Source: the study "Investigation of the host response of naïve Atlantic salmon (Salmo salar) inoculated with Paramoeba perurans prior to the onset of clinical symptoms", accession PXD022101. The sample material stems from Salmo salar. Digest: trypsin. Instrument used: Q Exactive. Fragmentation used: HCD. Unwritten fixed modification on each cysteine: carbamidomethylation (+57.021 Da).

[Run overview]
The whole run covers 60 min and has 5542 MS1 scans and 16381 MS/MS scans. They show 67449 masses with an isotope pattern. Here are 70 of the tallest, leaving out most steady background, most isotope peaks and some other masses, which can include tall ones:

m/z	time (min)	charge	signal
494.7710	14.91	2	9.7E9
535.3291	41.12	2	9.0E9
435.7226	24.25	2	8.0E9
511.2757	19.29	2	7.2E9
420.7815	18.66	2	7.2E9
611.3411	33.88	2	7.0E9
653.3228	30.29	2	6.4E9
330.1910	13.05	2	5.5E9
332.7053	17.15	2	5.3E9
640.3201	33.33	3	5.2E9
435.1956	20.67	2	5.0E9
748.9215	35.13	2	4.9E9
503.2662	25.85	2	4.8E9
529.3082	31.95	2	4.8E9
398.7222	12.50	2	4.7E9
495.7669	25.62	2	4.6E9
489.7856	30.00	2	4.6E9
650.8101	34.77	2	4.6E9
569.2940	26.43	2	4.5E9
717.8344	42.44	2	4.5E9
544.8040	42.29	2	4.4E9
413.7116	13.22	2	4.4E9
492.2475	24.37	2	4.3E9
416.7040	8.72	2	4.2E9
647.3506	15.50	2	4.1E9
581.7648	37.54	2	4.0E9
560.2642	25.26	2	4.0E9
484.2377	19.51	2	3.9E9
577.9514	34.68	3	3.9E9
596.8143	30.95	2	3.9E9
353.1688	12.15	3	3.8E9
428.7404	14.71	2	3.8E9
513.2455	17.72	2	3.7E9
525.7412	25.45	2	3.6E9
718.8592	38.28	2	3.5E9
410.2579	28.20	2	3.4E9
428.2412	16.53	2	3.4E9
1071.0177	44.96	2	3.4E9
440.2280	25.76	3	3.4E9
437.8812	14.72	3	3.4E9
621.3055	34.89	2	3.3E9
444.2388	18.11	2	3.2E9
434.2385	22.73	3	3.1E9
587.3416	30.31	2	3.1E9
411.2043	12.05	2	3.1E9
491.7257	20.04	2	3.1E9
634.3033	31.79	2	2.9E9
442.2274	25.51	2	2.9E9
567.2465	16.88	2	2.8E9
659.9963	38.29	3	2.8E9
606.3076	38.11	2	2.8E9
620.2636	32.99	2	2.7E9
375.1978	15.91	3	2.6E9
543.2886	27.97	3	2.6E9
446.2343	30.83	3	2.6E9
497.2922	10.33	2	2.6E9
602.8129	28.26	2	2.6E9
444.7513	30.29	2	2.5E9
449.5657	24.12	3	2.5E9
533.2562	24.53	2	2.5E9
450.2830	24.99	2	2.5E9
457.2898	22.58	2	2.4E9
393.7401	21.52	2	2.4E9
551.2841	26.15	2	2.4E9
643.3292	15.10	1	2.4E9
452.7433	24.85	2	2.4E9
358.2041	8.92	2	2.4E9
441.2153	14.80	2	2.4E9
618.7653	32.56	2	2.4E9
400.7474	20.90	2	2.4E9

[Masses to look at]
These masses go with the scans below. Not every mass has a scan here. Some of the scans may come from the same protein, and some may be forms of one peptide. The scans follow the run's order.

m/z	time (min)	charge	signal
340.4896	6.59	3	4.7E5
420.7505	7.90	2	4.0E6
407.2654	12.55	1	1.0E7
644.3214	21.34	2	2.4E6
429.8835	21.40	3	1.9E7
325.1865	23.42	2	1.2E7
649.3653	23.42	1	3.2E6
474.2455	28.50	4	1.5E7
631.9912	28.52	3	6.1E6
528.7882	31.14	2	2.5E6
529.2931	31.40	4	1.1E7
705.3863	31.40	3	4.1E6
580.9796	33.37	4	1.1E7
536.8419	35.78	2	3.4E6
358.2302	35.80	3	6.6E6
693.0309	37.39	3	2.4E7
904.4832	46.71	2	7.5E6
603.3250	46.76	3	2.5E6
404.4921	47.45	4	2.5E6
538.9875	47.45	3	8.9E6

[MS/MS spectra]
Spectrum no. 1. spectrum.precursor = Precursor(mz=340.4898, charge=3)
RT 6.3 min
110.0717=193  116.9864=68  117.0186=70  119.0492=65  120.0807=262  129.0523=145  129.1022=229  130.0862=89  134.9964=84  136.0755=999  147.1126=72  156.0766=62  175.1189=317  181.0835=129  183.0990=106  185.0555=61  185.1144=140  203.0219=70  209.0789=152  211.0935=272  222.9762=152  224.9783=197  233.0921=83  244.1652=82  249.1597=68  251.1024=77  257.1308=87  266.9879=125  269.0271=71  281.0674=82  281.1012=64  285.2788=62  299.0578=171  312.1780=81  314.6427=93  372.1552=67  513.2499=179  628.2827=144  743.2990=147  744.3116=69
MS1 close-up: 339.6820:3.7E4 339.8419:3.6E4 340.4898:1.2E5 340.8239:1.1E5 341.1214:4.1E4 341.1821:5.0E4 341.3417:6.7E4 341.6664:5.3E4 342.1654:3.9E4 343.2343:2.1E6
Possible identities:
  IYDDSNHR: firm, 99%
Source protein: Complement C1q-like protein 2 (LOC106568124, A0A1S3LRM2)
Ion assignments: 136.0755 imm. Y | 175.1189 y1 | 110.0717 imm. H | 513.2499 y4 | 743.2990 y6 | 628.2827 y5 | 314.6427 y5++ | 257.1308 y4++ | 312.1780 y2 | 249.1597 a2 | 372.1552 y6++

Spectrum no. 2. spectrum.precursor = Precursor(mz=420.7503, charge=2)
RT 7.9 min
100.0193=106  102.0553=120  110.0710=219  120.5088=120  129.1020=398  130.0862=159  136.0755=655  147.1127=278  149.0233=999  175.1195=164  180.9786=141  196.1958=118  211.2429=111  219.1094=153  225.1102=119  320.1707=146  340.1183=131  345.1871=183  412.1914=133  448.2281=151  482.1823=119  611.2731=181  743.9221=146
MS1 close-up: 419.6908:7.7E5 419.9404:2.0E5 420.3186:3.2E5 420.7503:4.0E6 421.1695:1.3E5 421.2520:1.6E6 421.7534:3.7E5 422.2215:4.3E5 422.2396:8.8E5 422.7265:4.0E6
Possible identities: unknown

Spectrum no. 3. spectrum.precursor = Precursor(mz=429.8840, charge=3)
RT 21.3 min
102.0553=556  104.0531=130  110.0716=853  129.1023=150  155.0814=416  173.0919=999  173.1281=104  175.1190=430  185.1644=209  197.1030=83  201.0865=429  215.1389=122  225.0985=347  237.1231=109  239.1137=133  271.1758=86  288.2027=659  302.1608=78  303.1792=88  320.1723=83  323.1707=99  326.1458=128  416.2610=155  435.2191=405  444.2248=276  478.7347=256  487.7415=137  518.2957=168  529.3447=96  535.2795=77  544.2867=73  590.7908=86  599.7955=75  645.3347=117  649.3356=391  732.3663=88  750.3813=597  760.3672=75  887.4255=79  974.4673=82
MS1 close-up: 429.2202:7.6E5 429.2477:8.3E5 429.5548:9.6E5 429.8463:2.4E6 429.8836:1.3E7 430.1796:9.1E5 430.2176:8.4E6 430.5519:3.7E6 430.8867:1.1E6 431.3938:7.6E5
Possible identities:
  AELSHTMTELR: firm, 99%
Source protein: Complement C1q-like protein 2 (LOC106568124, A0A1S3LRM2)
Ion assignments: 173.0919 a2 | 110.0716 imm. H | 288.2027 y2 | 750.3813 y6 | 102.0553 imm. E | 175.1190 y1 | 201.0865 b2 | 435.2191 y7-H2O++ | 649.3356 y5 | 225.0985 int SH | 444.2248 y7++ | 478.7347 y8-H2O++ | 518.2957 y4 | 487.7415 y8++ | 239.1137 int HT | 104.0531 imm. M | 326.1458 int SHT | 732.3663 y6-H2O | 271.1758 y2-NH3 | 197.1030 int SH-CO | 974.4673 y8 | 887.4255 y7 | 535.2795 y9-H2O++ | 599.7955 y10-H2O++ | 544.2867 y9++

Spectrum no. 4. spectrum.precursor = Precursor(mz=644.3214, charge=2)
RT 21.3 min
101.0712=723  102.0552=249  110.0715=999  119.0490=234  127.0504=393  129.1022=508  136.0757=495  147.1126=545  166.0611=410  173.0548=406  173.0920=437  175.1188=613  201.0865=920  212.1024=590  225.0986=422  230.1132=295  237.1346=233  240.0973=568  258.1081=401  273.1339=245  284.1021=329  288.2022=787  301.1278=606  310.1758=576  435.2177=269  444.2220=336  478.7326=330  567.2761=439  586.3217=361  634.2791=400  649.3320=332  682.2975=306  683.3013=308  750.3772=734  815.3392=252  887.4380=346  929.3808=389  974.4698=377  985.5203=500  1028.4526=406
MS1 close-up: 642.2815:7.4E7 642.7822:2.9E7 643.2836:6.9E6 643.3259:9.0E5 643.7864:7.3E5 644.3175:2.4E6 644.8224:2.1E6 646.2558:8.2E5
The same neutral mass as scan 3, at another charge and at about the same time. The peaks in common include scan 3's b2, y1, y2, y5, y6, y7, y7++ and y8.
Possible identities:
  AELSHTMTELR: firm, 99%
Source protein: Complement C1q-like protein 2 (LOC106568124, A0A1S3LRM2)
Ion assignments: 110.0715 imm. H | 201.0865 b2 | 288.2022 y2 | 750.3772 y6 | 175.1188 y1 | 173.0920 a2 | 974.4698 y8 | 887.4380 y7 | 444.2220 y7++ | 649.3320 y5 | 478.7326 y8-H2O++ | 435.2177 y7-H2O++ | 102.0552 imm. E

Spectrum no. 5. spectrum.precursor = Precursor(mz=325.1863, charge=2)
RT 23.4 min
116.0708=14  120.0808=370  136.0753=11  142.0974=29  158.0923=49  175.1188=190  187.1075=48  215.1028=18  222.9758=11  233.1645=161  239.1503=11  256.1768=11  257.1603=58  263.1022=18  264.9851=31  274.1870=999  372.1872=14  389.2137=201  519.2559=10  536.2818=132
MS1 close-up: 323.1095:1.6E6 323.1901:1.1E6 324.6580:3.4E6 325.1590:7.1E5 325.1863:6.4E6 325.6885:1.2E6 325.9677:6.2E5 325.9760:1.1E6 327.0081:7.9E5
Possible identities:
  LFGAGGK: good, 90%
Source protein: Charged multivesicular body protein 4b (LOC106582625, A0A1S3P1B9)
Ion assignments: 120.0808 imm. F | 389.2137 b4 | 233.1645 a2 | 536.2818 y6 | 187.1075 y2-NH3 | 372.1872 y5-NH3 | 519.2559 y6-NH3

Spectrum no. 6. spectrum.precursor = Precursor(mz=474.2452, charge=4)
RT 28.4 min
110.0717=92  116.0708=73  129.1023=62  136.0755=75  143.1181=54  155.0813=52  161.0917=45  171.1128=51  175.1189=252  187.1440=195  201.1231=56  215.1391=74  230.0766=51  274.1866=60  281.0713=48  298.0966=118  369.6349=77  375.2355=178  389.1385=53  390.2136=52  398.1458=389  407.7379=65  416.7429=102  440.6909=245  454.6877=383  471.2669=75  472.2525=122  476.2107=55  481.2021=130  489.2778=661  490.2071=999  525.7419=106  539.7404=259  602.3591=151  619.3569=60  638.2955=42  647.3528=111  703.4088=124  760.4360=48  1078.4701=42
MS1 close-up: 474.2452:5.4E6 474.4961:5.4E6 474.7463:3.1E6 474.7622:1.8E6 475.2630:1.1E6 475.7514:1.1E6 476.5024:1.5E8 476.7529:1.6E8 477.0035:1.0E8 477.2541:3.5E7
Possible identities:
  CHTDSHGIAVITINTVR: firm, 99%
Source protein: Complement C3 (LOC106569365, A0A1S3LZ12)
Ion assignments: 490.2071 b9++ | 489.2778 y4 | 398.1458 b7++ | 454.6877 b8++ | 539.7404 b10++ | 175.1189 y1 | 187.1440 int IT-CO | 375.2355 y3 | 602.3591 y5 | 481.2021 b9-H2O++ | 703.4088 y6 | 472.2525 y4-NH3 | 298.0966 b2 | 110.0717 imm. H | 369.6349 b6++ | 471.2669 y4-H2O | 215.1391 int IT | 274.1866 y2 | 201.1231 int TV | 143.1181 int GI-CO | 389.1385 b7-H2O++ | 171.1128 int GI | 1078.4701 b10

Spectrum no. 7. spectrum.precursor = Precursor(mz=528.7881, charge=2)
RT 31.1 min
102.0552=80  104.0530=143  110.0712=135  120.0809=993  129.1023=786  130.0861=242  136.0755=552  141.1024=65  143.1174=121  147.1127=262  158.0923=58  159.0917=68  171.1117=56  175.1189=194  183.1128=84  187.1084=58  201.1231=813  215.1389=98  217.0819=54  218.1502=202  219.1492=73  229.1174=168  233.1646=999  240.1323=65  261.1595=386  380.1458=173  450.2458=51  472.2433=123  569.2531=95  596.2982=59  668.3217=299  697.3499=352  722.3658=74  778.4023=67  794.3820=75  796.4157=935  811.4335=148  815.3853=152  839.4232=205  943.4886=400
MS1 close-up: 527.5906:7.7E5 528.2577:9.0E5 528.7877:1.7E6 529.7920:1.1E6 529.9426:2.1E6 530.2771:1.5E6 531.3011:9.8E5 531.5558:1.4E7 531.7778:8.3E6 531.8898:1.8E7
Possible identities:
  LFVTNLEAK with a sodium ion in place of a proton (+21.982 Da) (unlocalised): good, 90%
Source protein: Complement C3 (LOC106569365, A0A1S3LZ12)
Ion assignments: 233.1646 a2 | 120.0809 imm. F | 796.4157 y7 | 201.1231 y2-NH3 | 129.1023 y1-H2O | 943.4886 y8 | 261.1595 b2 | 697.3499 y6 | 147.1127 y1 | 130.0861 y1-NH3 | 839.4232 b7 | 218.1502 y2 | 811.4335 a7 | 472.2433 y8++ | 778.4023 y7-H2O | 596.2982 y5

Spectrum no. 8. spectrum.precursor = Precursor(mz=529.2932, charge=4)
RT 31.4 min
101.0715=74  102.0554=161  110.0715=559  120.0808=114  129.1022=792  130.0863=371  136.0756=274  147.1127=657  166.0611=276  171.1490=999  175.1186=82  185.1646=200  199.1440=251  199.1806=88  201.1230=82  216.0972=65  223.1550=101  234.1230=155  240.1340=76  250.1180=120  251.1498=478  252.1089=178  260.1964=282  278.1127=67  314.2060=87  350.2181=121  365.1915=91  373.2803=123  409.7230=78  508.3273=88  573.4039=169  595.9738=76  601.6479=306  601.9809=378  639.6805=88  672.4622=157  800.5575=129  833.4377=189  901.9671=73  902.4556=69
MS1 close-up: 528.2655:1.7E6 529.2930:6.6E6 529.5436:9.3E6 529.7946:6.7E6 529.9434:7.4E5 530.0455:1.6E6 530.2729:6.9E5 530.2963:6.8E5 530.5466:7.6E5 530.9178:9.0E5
Possible identities:
  VVIHNYDEESQKVTVLLK: firm, 99%
Source protein: Complement C3 (LOC106569365, A0A1S3LZ12)
Ion assignments: 171.1490 a2 | 129.1022 y1-H2O | 147.1127 y1 | 110.0715 imm. H | 251.1498 int IH | 601.9809 y15+++ iso1 | 130.0863 y1-NH3 | 601.6479 y15+++ | 260.1964 y2 | 136.0756 imm. Y | 199.1440 b2 | 833.4377 y14++ | 252.1089 int HN | 102.0554 imm. E | 672.4622 y6 | 800.5575 y7 | 373.2803 y3 | 350.2181 int VIH | 250.1180 int NY-CO | 223.1550 int IH-CO | 365.1915 int IHN | 508.3273 y9++ | 314.2060 int TVL | 201.1230 int VT | 101.0715 imm. Q | 901.9671 y15++ | 278.1127 int NY | 216.0972 int SQ

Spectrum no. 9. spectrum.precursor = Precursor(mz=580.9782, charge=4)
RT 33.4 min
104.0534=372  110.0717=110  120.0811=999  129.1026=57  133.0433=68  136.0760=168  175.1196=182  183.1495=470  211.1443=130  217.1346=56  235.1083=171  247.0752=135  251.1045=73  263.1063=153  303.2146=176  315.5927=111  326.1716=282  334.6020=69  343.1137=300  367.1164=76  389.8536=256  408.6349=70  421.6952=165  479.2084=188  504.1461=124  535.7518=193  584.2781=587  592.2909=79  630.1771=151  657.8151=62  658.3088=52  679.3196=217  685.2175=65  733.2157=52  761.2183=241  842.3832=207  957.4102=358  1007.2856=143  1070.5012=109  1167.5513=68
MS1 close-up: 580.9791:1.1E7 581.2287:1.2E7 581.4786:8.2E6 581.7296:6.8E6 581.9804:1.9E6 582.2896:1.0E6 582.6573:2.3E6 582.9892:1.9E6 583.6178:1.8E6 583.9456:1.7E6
Possible identities:
  CCHDGMMDFPLDYSCEKR: firm, 99%
Source protein: Complement C3 (LOC106569365, A0A1S3LZ12)
Ion assignments: 120.0811 imm. F | 584.2781 y9++ | 183.1495 int PL-CO | 104.0534 imm. M | 957.4102 y7 | 326.1716 int PLD | 389.8536 y9+++ | 761.2183 b6 | 679.3196 y5 | 842.3832 y6 | 535.7518 y8++ | 479.2084 y7++ | 175.1196 y1 | 303.2146 y2 | 136.0760 imm. Y | 421.6952 y6++ | 630.1771 b5 | 1007.2856 b8 | 247.0752 int MD | 211.1443 int PL | 504.1461 b8++ | 315.5927 b5++ | 110.0717 imm. H | 1070.5012 y8 | 592.2909 y4 | 251.1045 int YS | 133.0433 a1 | 1167.5513 y9 | 657.8151 y10++

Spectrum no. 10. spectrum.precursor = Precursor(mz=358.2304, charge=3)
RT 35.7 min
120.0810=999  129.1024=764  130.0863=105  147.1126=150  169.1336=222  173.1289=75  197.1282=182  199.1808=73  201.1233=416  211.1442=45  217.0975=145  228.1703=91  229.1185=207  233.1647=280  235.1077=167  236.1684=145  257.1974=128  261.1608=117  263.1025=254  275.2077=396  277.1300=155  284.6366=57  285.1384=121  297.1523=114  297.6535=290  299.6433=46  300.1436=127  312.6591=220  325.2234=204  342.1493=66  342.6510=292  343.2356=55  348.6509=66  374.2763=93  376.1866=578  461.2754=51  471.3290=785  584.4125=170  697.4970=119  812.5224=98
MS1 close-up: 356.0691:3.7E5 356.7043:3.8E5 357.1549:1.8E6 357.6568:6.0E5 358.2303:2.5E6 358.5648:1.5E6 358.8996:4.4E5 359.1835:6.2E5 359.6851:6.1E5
Possible identities:
  IFDLLPVKK: firm, 99%
Source protein: Alpha-2-macroglobulin (LOC106612537, A0ABM3FAY5)
Ion assignments: 120.0810 imm. F | 471.3290 y4 | 129.1024 y1-H2O | 376.1866 b3 | 201.1233 int DL-CO | 275.2077 y2 | 233.1647 a2 | 263.1025 int FD | 169.1336 int PV-CO | 229.1185 int DL | 325.2234 int PVK | 197.1282 int PV | 584.4125 y5 | 235.1077 int FD-CO | 147.1126 y1 | 236.1684 y4++ | 257.1974 y2-H2O | 697.4970 y6 | 261.1608 b2 | 130.0863 y1-NH3 | 812.5224 y7 | 374.2763 y3 | 228.1703 int VK | 211.1442 int LP

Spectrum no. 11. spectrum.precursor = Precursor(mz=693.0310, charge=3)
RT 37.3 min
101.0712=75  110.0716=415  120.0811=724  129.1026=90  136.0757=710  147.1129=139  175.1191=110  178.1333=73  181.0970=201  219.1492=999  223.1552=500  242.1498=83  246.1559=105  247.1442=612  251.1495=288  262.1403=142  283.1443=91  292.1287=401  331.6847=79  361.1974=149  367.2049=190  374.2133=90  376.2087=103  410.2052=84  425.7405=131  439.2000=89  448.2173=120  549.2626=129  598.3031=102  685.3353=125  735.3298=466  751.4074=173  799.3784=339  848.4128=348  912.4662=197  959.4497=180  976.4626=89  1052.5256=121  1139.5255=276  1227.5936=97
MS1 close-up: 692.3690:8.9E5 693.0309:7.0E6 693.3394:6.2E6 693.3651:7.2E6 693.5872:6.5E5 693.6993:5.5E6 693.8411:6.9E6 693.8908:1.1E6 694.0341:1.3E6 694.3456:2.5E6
Possible identities:
  HIQVTTAVSDLLNSSHQAR: firm, 99%
Source protein: Complement C3 (LOC106569365, A0A1S3LZ12)
Ion assignments: 223.1552 a2 | 110.0716 imm. H | 799.3784 y7 | 251.1495 b2 | 912.4662 y8 | 367.2049 b7-H2O++ | 751.4074 b7 | 361.1974 b3-H2O | 425.7405 b8++ | 685.3353 y6 | 1052.5256 b10 | 448.2173 y8-NH3++ | 175.1191 y1 | 246.1559 y2 | 376.2087 b7++ | 598.3031 y5 | 1227.5936 y11 | 374.2133 y3 | 331.6847 b6-H2O++ | 101.0712 imm. Q
Likely co-fragmented peptide: VFYQIGETWDK, 2+, precursor 693.34. Ions: 147.1129 y1 | 247.1442 b2 | 262.1403 y2 | 410.2052 b3 | 549.2626 y4 | 735.3298 y6 | 848.4128 y7 | 1139.5255 y9

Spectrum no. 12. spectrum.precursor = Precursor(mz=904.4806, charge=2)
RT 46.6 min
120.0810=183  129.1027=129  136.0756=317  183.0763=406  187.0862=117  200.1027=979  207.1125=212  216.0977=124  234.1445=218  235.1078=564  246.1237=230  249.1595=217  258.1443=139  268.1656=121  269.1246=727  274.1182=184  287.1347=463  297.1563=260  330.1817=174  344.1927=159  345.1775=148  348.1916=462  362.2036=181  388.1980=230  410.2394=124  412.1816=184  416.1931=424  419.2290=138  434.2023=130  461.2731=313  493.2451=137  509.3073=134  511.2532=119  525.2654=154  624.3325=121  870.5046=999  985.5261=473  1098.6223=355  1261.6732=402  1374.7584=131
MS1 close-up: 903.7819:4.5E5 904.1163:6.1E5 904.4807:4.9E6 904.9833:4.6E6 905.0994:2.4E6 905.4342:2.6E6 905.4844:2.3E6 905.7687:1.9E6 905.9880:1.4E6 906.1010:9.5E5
Possible identities:
  AQSFIYIDPAQIVQSK: firm, 99%
Source protein: Alpha-2-macroglobulin (LOC106612537, A0ABM3FAY5)
Ion assignments: 870.5046 y8 | 200.1027 b2 | 269.1246 b3-H2O | 235.1078 int SF | 985.5261 y9 | 287.1347 b3 | 348.1916 int SFI | 416.1931 b4-H2O | 183.0763 b2-NH3 | 1261.6732 y11 | 1098.6223 y10 | 136.0756 imm. Y | 461.2731 y4 | 297.1563 int PAQ | 234.1445 y2 | 207.1125 int SF-CO | 412.1816 int DPAQ | 120.0810 imm. F | 362.2036 y3 | 330.1817 int SFI-H2O | 344.1927 y3-H2O | 345.1775 y3-NH3 | 509.3073 int PAQIV | 1374.7584 y12 | 434.2023 b4 | 129.1027 y1-H2O | 216.0977 int QS | 410.2394 int PAQI | 511.2532 int SFIY

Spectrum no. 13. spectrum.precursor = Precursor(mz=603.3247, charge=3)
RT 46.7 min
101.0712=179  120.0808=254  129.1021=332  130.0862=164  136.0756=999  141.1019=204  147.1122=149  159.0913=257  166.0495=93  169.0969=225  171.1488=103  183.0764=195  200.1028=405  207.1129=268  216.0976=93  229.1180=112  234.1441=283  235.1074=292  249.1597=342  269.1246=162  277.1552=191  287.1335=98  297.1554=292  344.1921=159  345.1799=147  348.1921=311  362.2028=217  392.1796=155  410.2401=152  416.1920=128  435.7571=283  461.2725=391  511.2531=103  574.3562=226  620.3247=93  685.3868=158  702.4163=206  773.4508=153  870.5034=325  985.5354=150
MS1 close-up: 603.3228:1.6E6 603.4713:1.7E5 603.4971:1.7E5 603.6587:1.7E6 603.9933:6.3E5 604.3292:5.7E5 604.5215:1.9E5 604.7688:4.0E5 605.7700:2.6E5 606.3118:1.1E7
Same neutral mass as scan 12, at another charge and at about the same time. Shared peaks include that scan's b2, b3, y2, y3, y4, y8 and y9.
Possible identities:
  AQSFIYIDPAQIVQSK: firm, 99%
Source protein: Alpha-2-macroglobulin (LOC106612537, A0ABM3FAY5)
Ion assignments: 136.0756 imm. Y | 200.1028 b2 | 461.2725 y4 | 249.1597 int IY-CO | 129.1021 y1-H2O | 870.5034 y8 | 348.1921 int SFI | 235.1074 int SF | 297.1554 int PAQ | 435.7571 y8++ | 234.1441 y2 | 207.1129 int SF-CO | 120.0808 imm. F | 574.3562 y5 | 169.0969 int PA | 362.2028 y3 | 702.4163 y6 | 141.1019 int PA-CO | 183.0764 b2-NH3 | 277.1552 int IY | 101.0712 imm. Q | 130.0862 y1-NH3 | 269.1246 b3-H2O | 344.1921 y3-H2O | 685.3868 y6-NH3 | 392.1796 int YID | 773.4508 y7 | 410.2401 int PAQI | 985.5354 y9 | 147.1122 y1 | 345.1799 y3-NH3 | 416.1920 b4-H2O | 229.1180 int ID | 511.2531 int SFIY | 287.1335 b3 | 216.0976 int QS

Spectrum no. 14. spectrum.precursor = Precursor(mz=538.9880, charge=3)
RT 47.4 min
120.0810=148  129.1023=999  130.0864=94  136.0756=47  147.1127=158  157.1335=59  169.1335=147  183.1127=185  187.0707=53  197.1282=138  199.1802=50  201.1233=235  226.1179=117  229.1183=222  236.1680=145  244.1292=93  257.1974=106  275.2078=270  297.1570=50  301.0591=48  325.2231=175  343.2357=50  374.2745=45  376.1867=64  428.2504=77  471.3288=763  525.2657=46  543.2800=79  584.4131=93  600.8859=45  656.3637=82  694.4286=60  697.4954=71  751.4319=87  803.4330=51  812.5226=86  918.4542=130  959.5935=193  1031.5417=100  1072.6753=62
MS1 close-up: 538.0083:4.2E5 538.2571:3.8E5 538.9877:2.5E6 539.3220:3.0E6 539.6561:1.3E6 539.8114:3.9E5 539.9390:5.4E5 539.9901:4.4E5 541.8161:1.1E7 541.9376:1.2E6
Compared with scan 10, the neutral mass is about 542.27 Da heavier. The peaks in common include scan 10's y1, y2, y3, y4, y4++, y5, y6 and y7. Moved by the same mass: that scan's b2 to 803.4330 (b7 here), b3 to 918.4542 (b8 here).
Possible identities:
  LDADKIFDLLPVKK: firm, 99%
Source protein: Alpha-2-macroglobulin (LOC106612537, A0ABM3FAY5)
Ion assignments: 129.1023 y1-H2O | 471.3288 y4 | 275.2078 y2 | 201.1233 a2 | 229.1183 b2 | 959.5935 y8 | 325.2231 int PVK | 147.1127 y1 | 120.0810 imm. F | 169.1335 int PV-CO | 236.1680 y4++ | 197.1282 int PV | 918.4542 b8 | 257.1974 y2-H2O | 1031.5417 b9 | 130.0864 y1-NH3 | 244.1292 int DK | 584.4131 y5 | 751.4319 y13++ | 812.5226 y7 | 656.3637 b6 | 543.2800 b5 | 428.2504 int ADKI | 697.4954 y6 | 376.1867 int IFD | 1072.6753 y9 | 187.0707 int DA | 803.4330 b7 | 525.2657 b5-H2O | 600.8859 y10++ | 374.2745 y3

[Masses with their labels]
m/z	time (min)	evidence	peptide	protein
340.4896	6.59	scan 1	IYDDSNHR	Complement C1q-like protein 2 (A0A1S3LRM2)
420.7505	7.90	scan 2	unknown	-
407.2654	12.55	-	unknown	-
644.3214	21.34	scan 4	AELSHTMTELR	Complement C1q-like protein 2 (A0A1S3LRM2)
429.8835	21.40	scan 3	AELSHTMTELR	Complement C1q-like protein 2 (A0A1S3LRM2)
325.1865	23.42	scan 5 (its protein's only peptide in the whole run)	LFGAGGK	Charged multivesicular body protein 4b (A0A1S3P1B9) (rests on one peptide)
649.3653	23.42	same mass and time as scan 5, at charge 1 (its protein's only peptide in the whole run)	LFGAGGK	Charged multivesicular body protein 4b (A0A1S3P1B9) (rests on one peptide)
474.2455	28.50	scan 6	CHTDSHGIAVITINTVR	Complement C3 (A0A1S3LZ12)
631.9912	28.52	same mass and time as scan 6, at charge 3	CHTDSHGIAVITINTVR	Complement C3 (A0A1S3LZ12)
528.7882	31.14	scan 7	LFVTNLEAK and a sodium ion in place of a proton (+21.982 Da), position not fixed by the fragments	Complement C3 (A0A1S3LZ12)
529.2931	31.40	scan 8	VVIHNYDEESQKVTVLLK	Complement C3 (A0A1S3LZ12)
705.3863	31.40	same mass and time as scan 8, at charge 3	VVIHNYDEESQKVTVLLK	Complement C3 (A0A1S3LZ12)
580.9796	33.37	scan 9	CCHDGMMDFPLDYSCEKR	Complement C3 (A0A1S3LZ12)
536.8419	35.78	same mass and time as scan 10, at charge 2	IFDLLPVKK	Alpha-2-macroglobulin (A0ABM3FAY5)
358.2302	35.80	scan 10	IFDLLPVKK	Alpha-2-macroglobulin (A0ABM3FAY5)
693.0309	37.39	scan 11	HIQVTTAVSDLLNSSHQAR	Complement C3 (A0A1S3LZ12)
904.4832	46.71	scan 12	AQSFIYIDPAQIVQSK	Alpha-2-macroglobulin (A0ABM3FAY5)
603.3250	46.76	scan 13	AQSFIYIDPAQIVQSK	Alpha-2-macroglobulin (A0ABM3FAY5)
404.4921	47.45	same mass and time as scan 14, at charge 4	LDADKIFDLLPVKK	Alpha-2-macroglobulin (A0ABM3FAY5)
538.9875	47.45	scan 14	LDADKIFDLLPVKK	Alpha-2-macroglobulin (A0ABM3FAY5)

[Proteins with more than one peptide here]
- Scans 1, 3 and 4: 2 peptides of Complement C1q-like protein 2 (LOC106568124, A0A1S3LRM2). These scans cover residues 59-69 and 249-256 of its 267 residues.
- Scans 6, 7, 8, 9 and 11: 5 peptides of Complement C3 (LOC106569365, A0A1S3LZ12). These scans cover residues 142-150, 390-406, 412-430, 683-700 and 840-857 of its 1642 residues.
- Scans 10, 12, 13 and 14: 3 peptides of Alpha-2-macroglobulin (LOC106612537, A0ABM3FAY5). These scans cover residues 629-642 and 1073-1088 of its 1472 residues.